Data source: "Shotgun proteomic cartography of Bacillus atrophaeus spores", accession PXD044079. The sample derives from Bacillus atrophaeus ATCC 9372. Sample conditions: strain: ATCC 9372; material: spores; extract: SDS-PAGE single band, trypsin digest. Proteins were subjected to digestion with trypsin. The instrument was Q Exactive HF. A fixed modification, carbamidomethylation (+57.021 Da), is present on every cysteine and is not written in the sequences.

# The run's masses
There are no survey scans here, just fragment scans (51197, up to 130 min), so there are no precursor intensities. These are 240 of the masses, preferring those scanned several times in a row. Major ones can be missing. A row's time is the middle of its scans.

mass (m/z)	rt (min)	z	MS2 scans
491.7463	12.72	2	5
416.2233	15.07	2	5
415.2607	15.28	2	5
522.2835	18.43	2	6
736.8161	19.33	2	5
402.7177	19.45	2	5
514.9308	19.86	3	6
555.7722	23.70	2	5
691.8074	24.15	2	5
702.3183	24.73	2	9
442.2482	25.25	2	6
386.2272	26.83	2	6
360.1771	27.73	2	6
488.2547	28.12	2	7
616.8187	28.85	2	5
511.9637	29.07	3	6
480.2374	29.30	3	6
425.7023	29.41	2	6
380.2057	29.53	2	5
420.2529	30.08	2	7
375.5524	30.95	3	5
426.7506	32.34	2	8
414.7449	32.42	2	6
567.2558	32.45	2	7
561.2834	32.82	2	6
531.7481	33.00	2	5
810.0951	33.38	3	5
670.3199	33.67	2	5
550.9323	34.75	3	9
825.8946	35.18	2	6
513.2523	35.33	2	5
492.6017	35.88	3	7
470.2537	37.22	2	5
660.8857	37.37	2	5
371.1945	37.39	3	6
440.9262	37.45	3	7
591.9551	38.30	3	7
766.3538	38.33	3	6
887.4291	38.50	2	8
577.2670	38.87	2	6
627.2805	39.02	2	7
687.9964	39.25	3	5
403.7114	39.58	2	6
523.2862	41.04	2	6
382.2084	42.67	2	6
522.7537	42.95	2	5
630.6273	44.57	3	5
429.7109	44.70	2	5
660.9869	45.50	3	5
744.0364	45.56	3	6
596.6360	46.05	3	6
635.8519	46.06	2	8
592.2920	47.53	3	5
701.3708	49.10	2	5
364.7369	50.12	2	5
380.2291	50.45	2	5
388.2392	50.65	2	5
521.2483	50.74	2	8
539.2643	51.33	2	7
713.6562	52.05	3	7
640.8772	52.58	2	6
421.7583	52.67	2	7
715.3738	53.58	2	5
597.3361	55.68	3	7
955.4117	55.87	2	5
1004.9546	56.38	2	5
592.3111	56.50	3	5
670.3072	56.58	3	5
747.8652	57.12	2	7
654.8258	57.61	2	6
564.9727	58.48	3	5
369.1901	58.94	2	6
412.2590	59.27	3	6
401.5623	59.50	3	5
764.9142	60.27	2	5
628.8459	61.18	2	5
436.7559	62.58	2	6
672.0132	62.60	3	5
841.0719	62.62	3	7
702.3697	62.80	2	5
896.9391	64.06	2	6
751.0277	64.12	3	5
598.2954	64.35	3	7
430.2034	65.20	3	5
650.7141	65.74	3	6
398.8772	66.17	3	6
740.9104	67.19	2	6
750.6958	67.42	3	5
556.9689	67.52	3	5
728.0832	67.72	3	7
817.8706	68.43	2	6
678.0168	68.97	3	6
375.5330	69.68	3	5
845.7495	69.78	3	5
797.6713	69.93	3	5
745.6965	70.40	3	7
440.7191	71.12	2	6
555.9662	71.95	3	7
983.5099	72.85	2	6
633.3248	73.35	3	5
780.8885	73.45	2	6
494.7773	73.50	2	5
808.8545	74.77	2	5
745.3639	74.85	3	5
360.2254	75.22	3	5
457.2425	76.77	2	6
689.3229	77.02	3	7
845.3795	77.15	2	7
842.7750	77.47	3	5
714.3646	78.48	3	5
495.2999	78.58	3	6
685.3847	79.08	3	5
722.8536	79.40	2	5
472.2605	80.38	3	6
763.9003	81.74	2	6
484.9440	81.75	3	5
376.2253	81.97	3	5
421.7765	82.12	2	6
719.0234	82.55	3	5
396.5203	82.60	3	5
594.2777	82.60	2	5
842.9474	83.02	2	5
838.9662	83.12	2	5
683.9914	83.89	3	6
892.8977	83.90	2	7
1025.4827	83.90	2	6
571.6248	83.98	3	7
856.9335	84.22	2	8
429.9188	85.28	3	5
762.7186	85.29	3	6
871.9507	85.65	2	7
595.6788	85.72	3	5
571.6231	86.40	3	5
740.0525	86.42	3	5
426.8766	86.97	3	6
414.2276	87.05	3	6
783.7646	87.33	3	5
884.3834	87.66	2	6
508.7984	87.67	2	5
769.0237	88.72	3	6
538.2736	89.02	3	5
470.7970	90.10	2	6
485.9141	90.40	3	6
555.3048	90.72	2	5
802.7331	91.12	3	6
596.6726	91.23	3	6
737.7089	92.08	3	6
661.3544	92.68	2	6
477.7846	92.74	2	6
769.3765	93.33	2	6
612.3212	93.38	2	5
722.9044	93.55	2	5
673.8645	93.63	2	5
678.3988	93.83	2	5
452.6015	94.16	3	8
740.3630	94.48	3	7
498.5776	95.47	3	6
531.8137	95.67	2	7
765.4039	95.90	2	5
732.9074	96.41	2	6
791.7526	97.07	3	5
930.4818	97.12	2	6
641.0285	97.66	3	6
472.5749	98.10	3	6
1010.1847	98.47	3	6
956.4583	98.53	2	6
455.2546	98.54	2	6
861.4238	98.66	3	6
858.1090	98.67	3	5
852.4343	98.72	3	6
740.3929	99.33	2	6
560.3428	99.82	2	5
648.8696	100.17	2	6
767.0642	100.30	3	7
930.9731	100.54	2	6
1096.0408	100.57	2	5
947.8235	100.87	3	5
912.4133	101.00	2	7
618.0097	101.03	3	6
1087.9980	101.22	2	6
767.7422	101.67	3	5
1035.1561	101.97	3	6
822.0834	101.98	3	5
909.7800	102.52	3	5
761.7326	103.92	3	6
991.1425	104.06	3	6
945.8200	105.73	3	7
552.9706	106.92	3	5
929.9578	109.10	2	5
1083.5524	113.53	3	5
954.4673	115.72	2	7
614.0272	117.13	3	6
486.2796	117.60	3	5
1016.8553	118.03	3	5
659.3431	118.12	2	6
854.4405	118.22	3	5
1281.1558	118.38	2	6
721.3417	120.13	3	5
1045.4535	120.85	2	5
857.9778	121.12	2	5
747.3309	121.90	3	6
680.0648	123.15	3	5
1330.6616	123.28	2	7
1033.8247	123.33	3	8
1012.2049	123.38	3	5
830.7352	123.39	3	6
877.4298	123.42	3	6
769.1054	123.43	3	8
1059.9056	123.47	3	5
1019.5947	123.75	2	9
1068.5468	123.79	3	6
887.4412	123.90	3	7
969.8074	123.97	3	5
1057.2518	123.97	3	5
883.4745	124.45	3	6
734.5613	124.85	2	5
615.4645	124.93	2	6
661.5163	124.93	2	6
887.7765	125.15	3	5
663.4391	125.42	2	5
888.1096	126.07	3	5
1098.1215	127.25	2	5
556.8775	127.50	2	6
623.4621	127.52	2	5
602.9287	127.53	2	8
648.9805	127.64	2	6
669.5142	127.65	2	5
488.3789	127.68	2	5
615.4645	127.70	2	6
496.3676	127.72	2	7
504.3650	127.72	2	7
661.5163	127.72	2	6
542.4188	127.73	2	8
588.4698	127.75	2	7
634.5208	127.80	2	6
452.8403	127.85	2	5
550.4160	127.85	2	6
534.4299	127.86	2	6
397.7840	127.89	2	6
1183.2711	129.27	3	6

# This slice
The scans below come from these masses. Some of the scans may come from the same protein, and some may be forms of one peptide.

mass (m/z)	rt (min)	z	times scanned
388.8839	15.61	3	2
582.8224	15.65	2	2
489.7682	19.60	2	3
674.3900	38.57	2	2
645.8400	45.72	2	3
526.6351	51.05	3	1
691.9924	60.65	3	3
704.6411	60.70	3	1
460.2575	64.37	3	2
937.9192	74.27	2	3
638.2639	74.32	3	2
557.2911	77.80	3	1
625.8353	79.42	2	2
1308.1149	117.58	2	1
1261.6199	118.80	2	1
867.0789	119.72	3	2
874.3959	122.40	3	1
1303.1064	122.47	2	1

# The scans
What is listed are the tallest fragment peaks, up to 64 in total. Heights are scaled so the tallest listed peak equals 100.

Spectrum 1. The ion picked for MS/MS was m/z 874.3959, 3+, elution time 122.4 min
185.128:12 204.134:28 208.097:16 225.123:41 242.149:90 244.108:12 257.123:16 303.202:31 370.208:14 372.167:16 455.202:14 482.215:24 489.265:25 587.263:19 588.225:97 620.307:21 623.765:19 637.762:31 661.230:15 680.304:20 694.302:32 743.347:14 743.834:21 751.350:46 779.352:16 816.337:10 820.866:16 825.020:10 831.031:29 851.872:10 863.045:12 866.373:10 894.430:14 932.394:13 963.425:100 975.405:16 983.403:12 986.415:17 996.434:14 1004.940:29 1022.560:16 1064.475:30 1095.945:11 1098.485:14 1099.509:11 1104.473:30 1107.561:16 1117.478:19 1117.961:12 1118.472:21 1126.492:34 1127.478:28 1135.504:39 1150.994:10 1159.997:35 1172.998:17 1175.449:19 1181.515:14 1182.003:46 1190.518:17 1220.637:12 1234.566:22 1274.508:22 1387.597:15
Labelled peaks: y2 (204.134), y3 (303.202), y5 (489.265), y6 (620.307), y7 (751.350), y8 (866.373), y9 (963.425), y9 2+ (482.215), y10 (1064.475), y11 (1135.504), y18 2+ (1004.940), y20 2+ (1126.492), y21 2+ (1190.518), b2 (242.149), b3 (370.208), b9 (1175.449), b10 (1274.508), b11 (1387.597), y20-H2O 2+ (1117.478), y21-H2O 2+ (1181.515), y21-NH3 2+ (1182.003), b2-NH3 (225.123), b6-NH3 (743.347), GW internal (244.108), QQ internal (257.123), QGW internal (372.167), PDMMGE internal (661.230)
Matches:
1. IQQGWFDFDVIVATPDMMGEVGK and a calcium ion in place of two protons (+37.947 Da), position not fixed by the fragments	probable, 90%
Source protein: Large ribosomal subunit protein uL1 (rplA, A0ABM5M3P5)

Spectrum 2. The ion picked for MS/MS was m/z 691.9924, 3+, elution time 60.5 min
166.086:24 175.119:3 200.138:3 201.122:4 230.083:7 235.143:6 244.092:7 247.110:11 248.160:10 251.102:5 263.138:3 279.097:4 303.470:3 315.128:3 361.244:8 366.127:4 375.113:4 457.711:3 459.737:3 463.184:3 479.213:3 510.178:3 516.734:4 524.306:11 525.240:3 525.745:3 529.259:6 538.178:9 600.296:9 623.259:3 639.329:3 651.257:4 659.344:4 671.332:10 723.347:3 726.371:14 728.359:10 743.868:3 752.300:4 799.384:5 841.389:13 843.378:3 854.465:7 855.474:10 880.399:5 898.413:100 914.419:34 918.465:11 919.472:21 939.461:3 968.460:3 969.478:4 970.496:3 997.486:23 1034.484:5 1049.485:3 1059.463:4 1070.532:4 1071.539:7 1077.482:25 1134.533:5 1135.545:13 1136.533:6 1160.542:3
Labelled peaks: y2 (248.160), y3 (361.244), y4 (524.306), y5 (639.329), y6 (726.371), y7 (841.389), y8 (898.413), y9 (997.486), y10 (1160.542), b2 (200.138), b5 (529.259), b6 (600.296), b7 (671.332), b8 (728.359), b9 (799.384), b10 (914.419), b10 2+ (457.711), b11 (1077.482), y8-H2O (880.399), b11-H2O (1059.463), a11 (1049.485), YV-CO internal (235.143), GAD internal (244.092), DY-CO internal (251.102), YV internal (263.138), DY internal (279.097), AGAD internal (315.128), SDY internal (366.127), GDSD internal (375.113), SDYI internal (479.213)
Matches:
1. AKEAEAAGADYVGDSDYITK	secure, 99%
Source protein: Large ribosomal subunit protein uL1 (rplA, A0ABM5M3P5)

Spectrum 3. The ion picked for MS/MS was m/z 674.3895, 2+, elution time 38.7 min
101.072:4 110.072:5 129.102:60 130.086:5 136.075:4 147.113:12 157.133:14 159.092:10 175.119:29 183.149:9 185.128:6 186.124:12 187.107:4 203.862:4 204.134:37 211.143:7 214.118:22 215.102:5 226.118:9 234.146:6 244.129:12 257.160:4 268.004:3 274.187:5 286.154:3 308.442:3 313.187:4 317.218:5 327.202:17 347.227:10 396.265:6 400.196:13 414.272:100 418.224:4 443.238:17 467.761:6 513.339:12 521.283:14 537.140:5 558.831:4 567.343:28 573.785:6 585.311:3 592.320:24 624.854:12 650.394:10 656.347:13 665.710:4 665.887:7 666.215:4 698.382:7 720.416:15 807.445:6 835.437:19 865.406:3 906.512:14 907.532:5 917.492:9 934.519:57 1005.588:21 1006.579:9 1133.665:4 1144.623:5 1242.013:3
Labelled peaks: y1 (147.113), y2 (204.134), y3 (317.218), y4 (414.272), y5 (513.339), y6 (650.394), y10 (1005.588), y11 (1133.665), y11 2+ (567.343), y12 2+ (624.854), b2 (215.102), b6 (585.311), b7 (698.382), b8 (835.437), b8 2+ (418.224), b9 (934.519), b9 2+ (467.761), y1-H2O (129.102), y1-NH3 (130.086), y2-H2O (186.124), y11-NH3 2+ (558.831), b9-NH3 (917.492), a2 (187.107), a8 (807.445), a9 (906.512), prec-NH3 2+ (665.887), PI-CO internal (183.149), PI internal (211.143), DK internal (244.129), KAG internal (257.160), imm H (110.072)
Matches:
1. VDKAGNIHVPIGK	secure, 99%
Source protein: Large ribosomal subunit protein uL1 (rplA, A0ABM5M3P5)

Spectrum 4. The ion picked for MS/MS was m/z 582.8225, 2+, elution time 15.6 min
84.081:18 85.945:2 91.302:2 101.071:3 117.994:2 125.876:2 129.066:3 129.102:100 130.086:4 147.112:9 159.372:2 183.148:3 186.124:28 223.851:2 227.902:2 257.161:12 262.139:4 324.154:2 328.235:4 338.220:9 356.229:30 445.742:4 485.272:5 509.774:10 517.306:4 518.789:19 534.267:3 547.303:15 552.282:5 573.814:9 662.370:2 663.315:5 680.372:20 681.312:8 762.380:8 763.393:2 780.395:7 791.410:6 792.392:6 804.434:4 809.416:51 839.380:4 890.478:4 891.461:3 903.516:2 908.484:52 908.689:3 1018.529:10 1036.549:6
Labelled peaks: y1 (147.112), y2 (262.139), y4 (517.306), y5 (680.372), y6 (809.416), y7 (908.484), y8 2+ (518.789), y9 2+ (547.303), b2 (129.066), b3 (257.161), b4 (356.229), b5 (485.272), b7 (804.434), b9 (1018.529), b9 2+ (509.774), y1-H2O (129.102), y1-NH3 (130.086), y6-H2O (791.410), y6-NH3 (792.392), y7-H2O (890.478), y7-NH3 (891.461), y7-H2O 2+ (445.742), b4-H2O (338.220), a2 (101.071), a4 (328.235), prec-H2O 2+ (573.814), GK internal (186.124), YRVD internal (534.267), imm K-NH3 (84.081)
Matches:
1. AGKVEYRVDK	secure, 99%
Source protein: Large ribosomal subunit protein uL1 (rplA, A0ABM5M3P5)

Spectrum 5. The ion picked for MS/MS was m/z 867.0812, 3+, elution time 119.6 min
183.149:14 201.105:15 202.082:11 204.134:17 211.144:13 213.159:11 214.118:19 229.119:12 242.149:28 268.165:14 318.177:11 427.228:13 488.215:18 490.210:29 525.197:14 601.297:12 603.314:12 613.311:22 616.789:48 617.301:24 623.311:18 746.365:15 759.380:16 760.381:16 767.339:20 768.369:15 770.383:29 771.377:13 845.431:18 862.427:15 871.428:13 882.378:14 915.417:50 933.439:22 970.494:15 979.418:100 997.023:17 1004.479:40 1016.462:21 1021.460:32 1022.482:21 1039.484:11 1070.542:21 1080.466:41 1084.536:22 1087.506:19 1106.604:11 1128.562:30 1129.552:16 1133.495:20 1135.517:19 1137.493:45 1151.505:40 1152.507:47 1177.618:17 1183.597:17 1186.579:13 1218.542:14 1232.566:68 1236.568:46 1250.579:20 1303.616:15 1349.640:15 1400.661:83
Labelled peaks: y2 (204.134), y7 (767.339), y8 (882.378), y9 (979.418), y9 2+ (490.210), y10 (1080.466), y11 (1151.505), y12 (1250.579), b2 (242.149), b4 (427.228), b5 (613.311), b6 (760.381), b8 (1022.482), b9 (1137.493), b10 (1236.568), b11 (1349.640), y9-CH4SO (915.417), y10-CH4SO (1016.462), y11-CH4SO (1087.506), y11-H2O (1133.495), y12-CH4SO (1186.579), y12-H2O (1232.566), y12-H2O 2+ (616.789), b8-H2O (1004.479), b10-H2O (1218.542), VI internal (213.159), EV internal (229.119), FDFD internal (525.197), y11 iso1 (1152.507)
Matches:
1. IQQGWFDFDVIVATPDMM(ox)GEVGK	favoured, 65%
2. IQQGWFDFDVIVATPDM(ox)MGEVGK	outside chance, 35%
The site of the modification is ambiguous.
Source protein: Large ribosomal subunit protein uL1 (rplA, A0ABM5M3P5)

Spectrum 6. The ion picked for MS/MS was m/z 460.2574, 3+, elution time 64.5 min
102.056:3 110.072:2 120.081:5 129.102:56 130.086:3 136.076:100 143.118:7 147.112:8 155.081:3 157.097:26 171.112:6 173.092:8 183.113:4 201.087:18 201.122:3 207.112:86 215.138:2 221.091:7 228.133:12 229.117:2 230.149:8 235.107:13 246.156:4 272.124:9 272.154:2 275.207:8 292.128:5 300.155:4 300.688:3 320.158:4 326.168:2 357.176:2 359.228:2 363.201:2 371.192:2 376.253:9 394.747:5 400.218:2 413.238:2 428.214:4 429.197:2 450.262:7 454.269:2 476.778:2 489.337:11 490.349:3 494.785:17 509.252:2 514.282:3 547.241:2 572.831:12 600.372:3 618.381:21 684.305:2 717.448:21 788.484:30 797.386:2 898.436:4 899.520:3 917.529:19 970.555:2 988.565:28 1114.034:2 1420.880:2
Labelled peaks: y1 (147.112), y2 (275.207), y3 (376.253), y4 (489.337), y5 (618.381), y6 (717.448), y6 2+ (359.228), y7 (788.484), y7 2+ (394.747), y8 (917.529), y9 (988.565), y9 2+ (494.785), y11 2+ (572.831), b2 (235.107), b3 (292.128), y1-H2O (129.102), y1-NH3 (130.086), y5-H2O (600.372), y5-H2O 2+ (300.688), y8-H2O (899.520), y8-H2O 2+ (450.262), y9-H2O (970.555), a2 (207.112), VA-CO internal (143.118), GV internal (157.097), VA internal (171.112), AE-CO internal (173.092), AE internal (201.087), VE-CO internal (201.122), LT internal (215.138), YG internal (221.091), GVA internal (228.133), VE internal (229.117), TK internal (230.149), AEA internal (272.124), VAE internal (300.155), YGV internal (320.158), GVAE internal (357.176), VAEA internal (371.192), AVEL internal (413.238), EAVE internal (429.197), imm E (102.056), imm Y (136.076)
Matches:
1. AYGVAEAVELTKK	secure, 99%
Source protein: Large ribosomal subunit protein uL1 (rplA, A0ABM5M3P5)

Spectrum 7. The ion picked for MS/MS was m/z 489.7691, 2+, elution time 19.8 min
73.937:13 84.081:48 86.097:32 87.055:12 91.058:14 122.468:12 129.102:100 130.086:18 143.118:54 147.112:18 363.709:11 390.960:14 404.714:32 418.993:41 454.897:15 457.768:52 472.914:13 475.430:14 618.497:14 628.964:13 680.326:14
Labelled peaks: none made
Matches: unknown

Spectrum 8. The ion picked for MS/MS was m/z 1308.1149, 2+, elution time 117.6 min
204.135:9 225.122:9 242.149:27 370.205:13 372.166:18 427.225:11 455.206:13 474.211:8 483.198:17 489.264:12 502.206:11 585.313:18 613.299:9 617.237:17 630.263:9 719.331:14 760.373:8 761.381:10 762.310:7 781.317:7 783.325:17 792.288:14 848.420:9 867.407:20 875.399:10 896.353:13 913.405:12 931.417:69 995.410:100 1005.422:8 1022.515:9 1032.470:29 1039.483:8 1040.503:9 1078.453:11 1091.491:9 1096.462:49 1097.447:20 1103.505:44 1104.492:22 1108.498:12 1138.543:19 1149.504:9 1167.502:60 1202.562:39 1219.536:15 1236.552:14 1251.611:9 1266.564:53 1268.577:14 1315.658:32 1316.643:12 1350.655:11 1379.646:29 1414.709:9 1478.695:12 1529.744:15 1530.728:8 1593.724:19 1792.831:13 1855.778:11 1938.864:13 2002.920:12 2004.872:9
Against scan 1, this peptide measures about 5.95 Da lighter. The peaks in common include scan 1's b2, b3, y2 and y5.
Labelled peaks: y2 (204.135), y5 (489.264), y7 (783.325), y9 (995.410), y10 (1096.462), y11 (1167.502), y12 (1266.564), y13 (1379.646), y14 (1478.695), y15 (1593.724), y18 (2002.920), b2 (242.149), b3 (370.205), b4 (427.225), b5 (613.299), b6 (760.373), b7 (875.399), b10 (1236.552), y7-CH4SO (719.331), y9-CH4SO (931.417), y10-H2O (1078.453), y11-H2O (1149.504), y12-CH4SO (1202.562), y14-CH4SO (1414.709), y15-CH4SO (1529.744), b2-NH3 (225.122), b8-NH3 (1005.422), b10-NH3 (1219.536), a5 (585.313), QGW internal (372.166)
Matches:
1. IQQGWFDFDVIVATPDM(ox)M(ox)GEVGK	secure, 99%
Source protein: Large ribosomal subunit protein uL1 (rplA, A0ABM5M3P5)

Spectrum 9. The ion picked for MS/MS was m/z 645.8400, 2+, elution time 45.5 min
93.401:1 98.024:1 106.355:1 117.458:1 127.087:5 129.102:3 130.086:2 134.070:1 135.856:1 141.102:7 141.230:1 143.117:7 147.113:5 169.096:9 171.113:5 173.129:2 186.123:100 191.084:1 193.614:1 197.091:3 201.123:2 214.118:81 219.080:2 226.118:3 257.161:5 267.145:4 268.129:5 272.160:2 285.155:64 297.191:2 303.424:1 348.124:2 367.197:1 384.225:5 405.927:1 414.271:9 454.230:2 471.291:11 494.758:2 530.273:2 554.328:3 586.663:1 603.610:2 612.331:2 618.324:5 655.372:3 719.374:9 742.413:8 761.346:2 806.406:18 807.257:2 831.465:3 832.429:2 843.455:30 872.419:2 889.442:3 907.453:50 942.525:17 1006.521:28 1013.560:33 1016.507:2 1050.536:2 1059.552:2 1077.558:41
Labelled peaks: y1 (147.113), y4 (414.271), y5 (471.291), y6 (618.324), y7 (719.374), y8 (806.406), y9 (907.453), y9 2+ (454.230), y10 (1006.521), y11 (1077.558), b2 (214.118), b3 (285.155), b4 (384.225), y1-H2O (129.102), y1-NH3 (130.086), y6-CH4SO (554.328), y7-CH4SO (655.372), y9-CH4SO (843.455), y9-H2O (889.442), y10-CH4SO (942.525), y10-H2O 2+ (494.758), y11-CH4SO (1013.560), y11-H2O (1059.552), y11-H2O 2+ (530.273), b2-NH3 (197.091), b3-H2O (267.145), b3-NH3 (268.129), b4-NH3 (367.197), a2 (186.123), a3 (257.161), VA-CO internal (143.117), VA internal (171.113), VT-CO internal (173.129), VT internal (201.123), AVT internal (272.160)
Matches:
1. NVAVTSTM(ox)GPGIK	secure, 99%
Source protein: Large ribosomal subunit protein uL1 (rplA, A0ABM5M3P5)

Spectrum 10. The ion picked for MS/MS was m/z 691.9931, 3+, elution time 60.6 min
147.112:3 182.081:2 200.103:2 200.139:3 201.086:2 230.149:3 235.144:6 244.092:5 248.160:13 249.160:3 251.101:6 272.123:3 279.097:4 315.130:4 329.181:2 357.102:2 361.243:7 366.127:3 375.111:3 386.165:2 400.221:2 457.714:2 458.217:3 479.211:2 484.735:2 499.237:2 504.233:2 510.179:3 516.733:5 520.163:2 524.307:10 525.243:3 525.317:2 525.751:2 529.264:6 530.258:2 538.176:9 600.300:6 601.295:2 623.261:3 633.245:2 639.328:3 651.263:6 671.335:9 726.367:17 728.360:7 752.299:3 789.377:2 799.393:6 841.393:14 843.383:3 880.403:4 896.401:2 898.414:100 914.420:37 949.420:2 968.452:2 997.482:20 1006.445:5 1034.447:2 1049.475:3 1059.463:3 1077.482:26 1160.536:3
The same precursor as scan 2 and at about the same time. The peaks in common include that scan's y3, y4, y5, y6, y7, y8, y9 and y10.
Labelled peaks: y1 (147.112), y2 (248.160), y3 (361.243), y4 (524.307), y5 (639.328), y6 (726.367), y7 (841.393), y8 (898.414), y9 (997.482), y10 (1160.536), b2 (200.139), b3 (329.181), b4 (400.221), b5 (529.264), b6 (600.300), b7 (671.335), b8 (728.360), b9 (799.393), b10 (914.420), b10 2+ (457.714), b11 (1077.482), y2-H2O (230.149), y8-H2O (880.403), b10-H2O (896.401), b11-H2O (1059.463), AAG internal (200.103), EA internal (201.086), GAD internal (244.092), DY-CO internal (251.101), AEA internal (272.123), DY internal (279.097), AGAD internal (315.130), SDY internal (366.127), GDSD internal (375.111), SDYI internal (479.211)
Matches:
1. AKEAEAAGADYVGDSDYITK	secure, 99%
Source protein: Large ribosomal subunit protein uL1 (rplA, A0ABM5M3P5)

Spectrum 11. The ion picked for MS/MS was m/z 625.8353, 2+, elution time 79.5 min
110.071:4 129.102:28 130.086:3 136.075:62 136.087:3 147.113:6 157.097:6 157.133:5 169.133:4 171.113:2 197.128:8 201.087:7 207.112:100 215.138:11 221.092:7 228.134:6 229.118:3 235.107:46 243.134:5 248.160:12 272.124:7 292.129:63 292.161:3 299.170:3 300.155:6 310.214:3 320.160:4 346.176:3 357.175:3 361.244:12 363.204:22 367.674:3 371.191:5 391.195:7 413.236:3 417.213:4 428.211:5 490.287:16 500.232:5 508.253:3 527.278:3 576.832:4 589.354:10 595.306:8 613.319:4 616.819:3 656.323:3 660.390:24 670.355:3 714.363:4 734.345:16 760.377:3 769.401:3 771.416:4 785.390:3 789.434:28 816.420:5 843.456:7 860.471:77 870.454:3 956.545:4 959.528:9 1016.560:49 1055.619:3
Against scan 6, the neutral mass is about 128.09 Da lighter. The peaks in common include that scan's b2, b3 and y1. Moved by the same mass: scan 6's y3 to 248.160 (y2 here), y4 to 361.244 (y3 here), y5 to 490.287 (y4 here), y6 to 589.354 (y5 here), y7 to 660.390 (y6 here).
Labelled peaks: y1 (147.113), y2 (248.160), y3 (361.244), y4 (490.287), y5 (589.354), y6 (660.390), y7 (789.434), y8 (860.471), y10 (1016.560), b2 (235.107), b3 (292.129), b4 (391.195), y1-H2O (129.102), y1-NH3 (130.086), y7-H2O (771.416), a2 (207.112), a4 (363.204), GV internal (157.097), VA internal (171.113), LT-H2O internal (197.128), AE internal (201.087), LT internal (215.138), YG internal (221.092), GVA internal (228.134), VE internal (229.118), EL internal (243.134), AEA internal (272.124), VAE internal (300.155), YGV internal (320.160), GVAE internal (357.175), VAEA internal (371.191), AVEL internal (413.236), imm Y (136.075)
Matches:
1. AYGVAEAVELTK	secure, 99%
Source protein: Large ribosomal subunit protein uL1 (rplA, A0ABM5M3P5)

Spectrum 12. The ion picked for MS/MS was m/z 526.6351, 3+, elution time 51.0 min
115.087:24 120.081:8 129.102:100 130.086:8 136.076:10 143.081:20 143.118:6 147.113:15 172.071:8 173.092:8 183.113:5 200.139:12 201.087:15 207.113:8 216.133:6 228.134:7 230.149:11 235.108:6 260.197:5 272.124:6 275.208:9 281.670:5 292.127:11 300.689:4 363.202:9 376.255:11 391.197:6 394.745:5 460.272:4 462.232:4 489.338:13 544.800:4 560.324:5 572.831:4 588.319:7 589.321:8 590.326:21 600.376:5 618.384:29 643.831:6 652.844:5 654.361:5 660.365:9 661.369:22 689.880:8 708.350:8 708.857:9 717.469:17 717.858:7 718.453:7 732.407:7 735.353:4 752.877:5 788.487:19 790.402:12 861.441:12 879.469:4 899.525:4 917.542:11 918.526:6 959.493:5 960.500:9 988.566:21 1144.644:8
Relative to scan 6, this peptide measures about 199.13 Da heavier. Shared peaks include that scan's y3, y4, y5, y7, y7 2+, y8, y9 and y11 2+.
Labelled peaks: y1 (147.113), y2 (275.208), y3 (376.255), y4 (489.338), y5 (618.384), y7 (788.487), y7 2+ (394.745), y8 (917.542), y9 (988.566), y11 (1144.644), y11 2+ (572.831), y12 2+ (654.361), y13 2+ (689.880), b2 (200.139), b6 (590.326), b7 (661.369), b8 (790.402), b9 (861.441), b10 (960.500), y1-H2O (129.102), y1-NH3 (130.086), y5-H2O (600.376), y5-H2O 2+ (300.689), y8-H2O (899.525), b2-NH3 (183.113), b13-NH3 2+ (643.831), AE-CO internal (173.092), AE internal (201.087), AY-CO internal (207.113), GVA internal (228.134), TK internal (230.149), AY internal (235.108), AEA internal (272.124), AYG internal (292.127), KAY internal (363.202), AYGV internal (391.197), imm Y (136.076)
Matches:
1. AKAYGVAEAVELTKK	secure, 99%
Source protein: Large ribosomal subunit protein uL1 (rplA, A0ABM5M3P5)

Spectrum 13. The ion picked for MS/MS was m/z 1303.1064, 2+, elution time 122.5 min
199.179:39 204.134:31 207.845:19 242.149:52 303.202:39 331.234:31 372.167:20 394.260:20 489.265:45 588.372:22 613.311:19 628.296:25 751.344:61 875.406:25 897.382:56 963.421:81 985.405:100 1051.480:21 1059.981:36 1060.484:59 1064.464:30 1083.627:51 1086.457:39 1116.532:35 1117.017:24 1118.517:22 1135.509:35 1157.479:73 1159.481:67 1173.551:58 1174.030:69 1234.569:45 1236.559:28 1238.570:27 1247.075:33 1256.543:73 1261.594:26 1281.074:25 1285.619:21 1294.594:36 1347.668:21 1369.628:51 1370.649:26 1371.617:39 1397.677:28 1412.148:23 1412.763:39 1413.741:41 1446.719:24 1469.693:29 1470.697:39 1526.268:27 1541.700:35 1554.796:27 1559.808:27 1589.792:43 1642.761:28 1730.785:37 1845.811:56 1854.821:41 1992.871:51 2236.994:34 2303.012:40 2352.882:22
Compared with scan 8, this peptide measures about 10.02 Da lighter. The peaks in common include that scan's b2, b5, b7, y2 and y5. Shifted by that mass: scan 8's y18 to 1992.871.
Labelled peaks: y2 (204.134), y3 (303.202), y5 (489.265), y7 (751.344), y9 (963.421), y10 (1064.464), y11 (1135.509), y12 (1234.569), y13 (1347.668), y14 (1446.719), y16 (1730.785), y17 (1845.811), y18 (1992.871), y20 2+ (1118.517), b2 (242.149), b5 (613.311), b7 (875.406), b9 (1159.481), b11 (1371.617), b12 (1470.697), b14 (1642.761), b20 (2303.012), y21-H2O 2+ (1173.551), y21-NH3 2+ (1174.030), prec-NH3 2+ (1294.594), QGW internal (372.167)
Matches:
1. IQQGWFDFDVIVATPDMMGEVGK with a sodium ion in place of a proton (+21.982 Da); the site is not settled	probable, 90%
Source protein: Large ribosomal subunit protein uL1 (rplA, A0ABM5M3P5)

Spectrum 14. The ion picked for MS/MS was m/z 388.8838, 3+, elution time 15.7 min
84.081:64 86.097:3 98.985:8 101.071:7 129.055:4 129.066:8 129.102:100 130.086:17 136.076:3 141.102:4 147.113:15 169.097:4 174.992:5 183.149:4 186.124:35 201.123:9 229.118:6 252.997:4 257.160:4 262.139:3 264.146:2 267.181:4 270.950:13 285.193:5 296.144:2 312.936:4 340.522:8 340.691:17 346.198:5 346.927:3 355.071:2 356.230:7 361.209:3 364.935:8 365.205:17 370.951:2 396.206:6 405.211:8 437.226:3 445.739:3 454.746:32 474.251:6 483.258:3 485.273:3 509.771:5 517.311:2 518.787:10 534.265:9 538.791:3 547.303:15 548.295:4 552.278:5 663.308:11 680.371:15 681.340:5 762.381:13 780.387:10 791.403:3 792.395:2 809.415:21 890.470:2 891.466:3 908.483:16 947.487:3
Same neutral mass as scan 4, at another charge and at about the same time. Recurring here: that scan's y1, y2, y4, y5, y6, y7, y8 2+ and y9 2+.
Labelled peaks: y1 (147.113), y2 (262.139), y3 (361.209), y4 (517.311), y5 (680.371), y5 2+ (340.691), y6 (809.415), y6 2+ (405.211), y7 (908.483), y7 2+ (454.746), y8 2+ (518.787), y8 3+ (346.198), y9 2+ (547.303), y9 3+ (365.205), b2 (129.066), b3 (257.160), b4 (356.230), b5 (485.273), b9 2+ (509.771), y1-H2O (129.102), y1-NH3 (130.086), y6-H2O (791.403), y6-NH3 (792.395), y6-H2O 2+ (396.206), y7-H2O (890.470), y7-NH3 (891.466), y7-H2O 2+ (445.739), y9-NH3 2+ (538.791), a2 (101.071), GKV internal (285.193), YRVD internal (534.265), imm K-NH3 (84.081), imm Y (136.076)
Matches:
1. AGKVEYRVDK	secure, 99%
Source protein: Large ribosomal subunit protein uL1 (rplA, A0ABM5M3P5)

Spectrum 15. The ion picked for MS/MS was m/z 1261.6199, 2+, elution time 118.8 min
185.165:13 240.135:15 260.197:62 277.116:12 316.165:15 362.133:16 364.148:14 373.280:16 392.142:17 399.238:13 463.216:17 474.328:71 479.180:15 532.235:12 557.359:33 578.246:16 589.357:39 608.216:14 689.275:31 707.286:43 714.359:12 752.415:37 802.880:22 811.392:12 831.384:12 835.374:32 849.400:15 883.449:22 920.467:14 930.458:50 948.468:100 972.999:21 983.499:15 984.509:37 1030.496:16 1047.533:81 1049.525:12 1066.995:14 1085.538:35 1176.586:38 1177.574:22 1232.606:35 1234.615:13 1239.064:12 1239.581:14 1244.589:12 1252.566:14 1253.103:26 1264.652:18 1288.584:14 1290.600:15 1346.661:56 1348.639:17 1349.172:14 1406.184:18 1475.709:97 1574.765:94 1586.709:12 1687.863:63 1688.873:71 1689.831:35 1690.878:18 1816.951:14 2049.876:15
Labelled peaks: y2 (260.197), y3 (373.280), y4 (474.328), y5 (589.357), y6 (752.415), y7 (883.449), y8 (984.509), y9 (1085.538), y10 (1232.606), y11 (1346.661), y12 (1475.709), y13 (1574.765), y14 (1687.863), y16 2+ (972.999), y17 2+ (1030.496), b4 (463.216), b5 (578.246), b6 (707.286), b7 (835.374), b8 (948.468), b9 (1047.533), b10 (1176.586), b11 (1290.600), b3-H2O (316.165), b6-H2O (689.275), b8-H2O (930.458), b14-H2O 2+ (811.392), a8 (920.467), prec-NH3 2+ (1253.103), FE internal (277.116), SFE internal (364.148), FED internal (392.142), y14 iso1 (1688.873)
Matches:
1. VSFEDEKLVENFTTMYDTILK	secure, 99%
Source protein: Large ribosomal subunit protein uL1 (rplA, A0ABM5M3P5)

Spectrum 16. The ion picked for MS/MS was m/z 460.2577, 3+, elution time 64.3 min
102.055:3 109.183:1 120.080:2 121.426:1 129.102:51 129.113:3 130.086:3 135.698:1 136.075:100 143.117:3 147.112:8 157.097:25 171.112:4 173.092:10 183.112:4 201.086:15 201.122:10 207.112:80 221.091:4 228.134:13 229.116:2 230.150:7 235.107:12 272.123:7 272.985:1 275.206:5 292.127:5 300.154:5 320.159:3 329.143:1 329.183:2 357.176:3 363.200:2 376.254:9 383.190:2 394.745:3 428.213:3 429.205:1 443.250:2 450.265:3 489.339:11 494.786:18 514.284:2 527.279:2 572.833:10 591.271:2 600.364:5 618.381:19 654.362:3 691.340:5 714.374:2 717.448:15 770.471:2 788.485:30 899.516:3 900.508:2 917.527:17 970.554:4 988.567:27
Same precursor as scan 6 and at about the same time. Shared peaks include scan 6's y5, y6, y7, y7 2+, y8, y9, y9 2+ and y11 2+.
Labelled peaks: y1 (147.112), y2 (275.206), y3 (376.254), y4 (489.339), y5 (618.381), y6 (717.448), y7 (788.485), y7 2+ (394.745), y8 (917.527), y9 (988.567), y9 2+ (494.786), y11 2+ (572.833), y12 2+ (654.362), b2 (235.107), b3 (292.127), b6 (591.271), y1-H2O (129.102), y1-NH3 (130.086), y5-H2O (600.364), y7-H2O (770.471), y8-H2O (899.516), y8-NH3 (900.508), y8-H2O 2+ (450.265), y9-H2O (970.554), a2 (207.112), VA-CO internal (143.117), GV internal (157.097), VA internal (171.112), AE-CO internal (173.092), AE internal (201.086), VE-CO internal (201.122), YG internal (221.091), GVA internal (228.134), VE internal (229.116), TK internal (230.150), AEA internal (272.123), VAE internal (300.154), YGV internal (320.159), GVAE internal (357.176), VELT internal (443.250), imm E (102.055), imm Y (136.075)
Matches:
1. AYGVAEAVELTKK	secure, 99%
Source protein: Large ribosomal subunit protein uL1 (rplA, A0ABM5M3P5)

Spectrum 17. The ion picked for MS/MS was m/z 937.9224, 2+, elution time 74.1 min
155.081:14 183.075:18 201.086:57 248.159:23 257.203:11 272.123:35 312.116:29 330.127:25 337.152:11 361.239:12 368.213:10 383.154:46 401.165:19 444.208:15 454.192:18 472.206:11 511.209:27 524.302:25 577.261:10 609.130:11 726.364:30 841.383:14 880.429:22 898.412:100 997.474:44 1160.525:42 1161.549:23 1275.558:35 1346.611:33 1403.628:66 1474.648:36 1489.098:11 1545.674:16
Relative to scan 2, this peptide measures about 199.13 Da lighter. Shared peaks include that scan's y2, y3, y4, y6, y7, y8, y9 and y10. Moved by the same mass: scan 2's b5 to 330.127 (b3 here), b6 to 401.165 (b4 here), b7 to 472.206 (b5 here).
Labelled peaks: y2 (248.159), y3 (361.239), y4 (524.302), y6 (726.364), y7 (841.383), y8 (898.412), y9 (997.474), y10 (1160.525), y11 (1275.558), y12 (1346.611), y13 (1403.628), y14 (1474.648), y15 (1545.674), b2 (201.086), b3 (330.127), b4 (401.165), b5 (472.206), b2-H2O (183.075), b3-H2O (312.116), b4-H2O (383.154), b5-H2O (454.192), b6-H2O (511.209), a5 (444.208), AEA internal (272.123)
Matches:
1. EAEAAGADYVGDSDYITK	secure, 99%
Source protein: Large ribosomal subunit protein uL1 (rplA, A0ABM5M3P5)

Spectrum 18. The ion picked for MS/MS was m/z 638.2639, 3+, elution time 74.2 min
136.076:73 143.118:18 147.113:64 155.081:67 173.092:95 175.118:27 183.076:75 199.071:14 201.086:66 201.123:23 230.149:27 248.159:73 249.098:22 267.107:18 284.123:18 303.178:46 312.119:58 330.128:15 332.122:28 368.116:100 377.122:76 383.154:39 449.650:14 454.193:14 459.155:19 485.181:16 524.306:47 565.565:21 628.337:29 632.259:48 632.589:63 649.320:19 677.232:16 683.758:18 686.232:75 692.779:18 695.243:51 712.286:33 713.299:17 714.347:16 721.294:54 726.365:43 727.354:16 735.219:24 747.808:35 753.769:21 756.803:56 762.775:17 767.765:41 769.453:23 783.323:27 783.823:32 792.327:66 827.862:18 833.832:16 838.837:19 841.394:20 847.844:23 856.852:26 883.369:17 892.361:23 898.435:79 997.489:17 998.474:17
Against scan 17, the neutral mass is about 37.94 Da heavier. Recurring here: that scan's b2, b3, y2, y4, y6, y7 and y9.
Labelled peaks: y1 (147.113), y2 (248.159), y4 (524.306), y6 (726.365), y7 (841.394), y9 (997.489), y12 2+ (692.779), y13 2+ (721.294), y14 2+ (756.803), y15 2+ (792.327), y16 2+ (856.852), y17 2+ (892.361), b2 (201.086), b3 (330.128), y2-H2O (230.149), y13-H2O 2+ (712.286), y14-H2O 2+ (747.808), y15-H2O 2+ (783.323), y15-NH3 2+ (783.823), y16-H2O 2+ (847.844), y17-H2O 2+ (883.369), b2-H2O (183.076), b3-H2O (312.119), b4-H2O (383.154), b5-H2O (454.193), b8-H2O (735.219), a2 (173.092), prec-H2O 3+ (632.259), prec-NH3 3+ (632.589), imm Y (136.076)
Matches:
1. EAEAAGADYVGDSDYITK with a calcium ion in place of two protons (+37.947 Da) (unlocalised)	probable, 90%
Source protein: Large ribosomal subunit protein uL1 (rplA, A0ABM5M3P5)

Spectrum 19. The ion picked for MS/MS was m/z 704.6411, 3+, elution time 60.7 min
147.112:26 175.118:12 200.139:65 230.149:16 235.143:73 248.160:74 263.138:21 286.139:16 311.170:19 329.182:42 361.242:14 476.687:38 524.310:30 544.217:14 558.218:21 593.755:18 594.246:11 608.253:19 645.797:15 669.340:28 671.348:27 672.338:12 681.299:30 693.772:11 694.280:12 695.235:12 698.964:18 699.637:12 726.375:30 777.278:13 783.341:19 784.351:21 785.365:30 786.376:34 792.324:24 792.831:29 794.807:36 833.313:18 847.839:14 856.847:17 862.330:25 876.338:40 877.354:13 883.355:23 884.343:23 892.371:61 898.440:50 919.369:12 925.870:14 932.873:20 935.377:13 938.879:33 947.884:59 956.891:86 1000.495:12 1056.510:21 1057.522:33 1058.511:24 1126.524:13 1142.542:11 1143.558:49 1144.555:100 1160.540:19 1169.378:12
Relative to scan 10, the neutral mass is about 37.94 Da heavier. Shared peaks include scan 10's b2, b3, y1, y2, y3, y4, y6 and y10. Shifted by that mass, divided by the ion's charge: that scan's b10 2+ to 476.687.
Labelled peaks: y1 (147.112), y2 (248.160), y3 (361.242), y4 (524.310), y6 (726.375), y10 (1160.540), y15 2+ (792.324), y16 2+ (856.847), y17 2+ (892.371), y18 2+ (956.891), b2 (200.139), b3 (329.182), b10 2+ (476.687), b11 2+ (558.218), b14 2+ (693.772), b16 2+ (794.807), b17 2+ (876.338), b18 2+ (932.873), y2-H2O (230.149), y10-H2O (1142.542), y16-H2O 2+ (847.839), y17-H2O 2+ (883.355), y18-H2O 2+ (947.884), b3-H2O (311.170), prec-NH3 3+ (698.964), YV-CO internal (235.143), YV internal (263.138), b14 2+ iso1 (694.280), y15 2+ iso1 (792.831)
Matches:
1. AKEAEAAGADYVGDSDYITK + a calcium ion in place of two protons (+37.947 Da) (site open)	probable, 90%
Source protein: Large ribosomal subunit protein uL1 (rplA, A0ABM5M3P5)

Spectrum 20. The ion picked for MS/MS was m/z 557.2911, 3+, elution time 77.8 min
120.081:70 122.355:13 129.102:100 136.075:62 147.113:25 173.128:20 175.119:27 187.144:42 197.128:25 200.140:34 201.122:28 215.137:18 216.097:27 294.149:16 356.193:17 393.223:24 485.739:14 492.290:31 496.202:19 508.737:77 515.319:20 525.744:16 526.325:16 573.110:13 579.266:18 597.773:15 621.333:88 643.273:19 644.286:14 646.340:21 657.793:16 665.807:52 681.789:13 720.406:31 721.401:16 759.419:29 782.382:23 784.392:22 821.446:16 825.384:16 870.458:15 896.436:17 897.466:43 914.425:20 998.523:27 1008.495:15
Labelled peaks: y1 (175.119), y3 (393.223), y4 (492.290), y5 (621.333), y6 (720.406), y7 (821.446), b2 (216.097), imm F (120.081)
Matches:
1. TNTAKFDATVEVAFR	secure, 99%
Source protein: Large ribosomal subunit protein uL1 (rplA, A0ABM5M3P5)

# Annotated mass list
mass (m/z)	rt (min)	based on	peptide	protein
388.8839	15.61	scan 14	AGKVEYRVDK	rplA
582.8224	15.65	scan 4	AGKVEYRVDK	rplA
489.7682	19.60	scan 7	unlabelled	-
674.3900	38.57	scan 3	VDKAGNIHVPIGK	rplA
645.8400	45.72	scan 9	NVAVTSTM(ox)GPGIK	rplA
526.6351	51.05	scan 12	AKAYGVAEAVELTKK	rplA
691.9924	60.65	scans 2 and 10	AKEAEAAGADYVGDSDYITK	rplA
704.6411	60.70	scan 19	AKEAEAAGADYVGDSDYITK with a calcium ion in place of two protons (+37.947 Da) (unlocalised)	rplA
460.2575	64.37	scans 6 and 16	AYGVAEAVELTKK	rplA
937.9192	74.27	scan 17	EAEAAGADYVGDSDYITK	rplA
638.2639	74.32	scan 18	EAEAAGADYVGDSDYITK, carrying a calcium ion in place of two protons (+37.947 Da) at an undetermined site	rplA
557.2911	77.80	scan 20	TNTAKFDATVEVAFR	rplA
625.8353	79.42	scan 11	AYGVAEAVELTK	rplA
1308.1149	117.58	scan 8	IQQGWFDFDVIVATPDM(ox)M(ox)GEVGK	rplA
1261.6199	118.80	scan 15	VSFEDEKLVENFTTMYDTILK	rplA
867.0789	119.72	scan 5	IQQGWFDFDVIVATPDMM(ox)GEVGK (site uncertain)	rplA
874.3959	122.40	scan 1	IQQGWFDFDVIVATPDMMGEVGK, carrying a calcium ion in place of two protons (+37.947 Da) at an undetermined site	rplA
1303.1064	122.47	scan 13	IQQGWFDFDVIVATPDMMGEVGK and a sodium ion in place of a proton (+21.982 Da), position not fixed by the fragments	rplA

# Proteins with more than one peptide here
- Scans 1, 2, 3, 4, 5, 6, 8, 9, 10, 11, 12, 13, 14, 15, 16, 17, 18, 19 and 20: 11 peptides of Large ribosomal subunit protein uL1 (rplA, A0ABM5M3P5). These scans cover residues 18-47, 84-126, 158-198 and 211-223 of its 232 residues.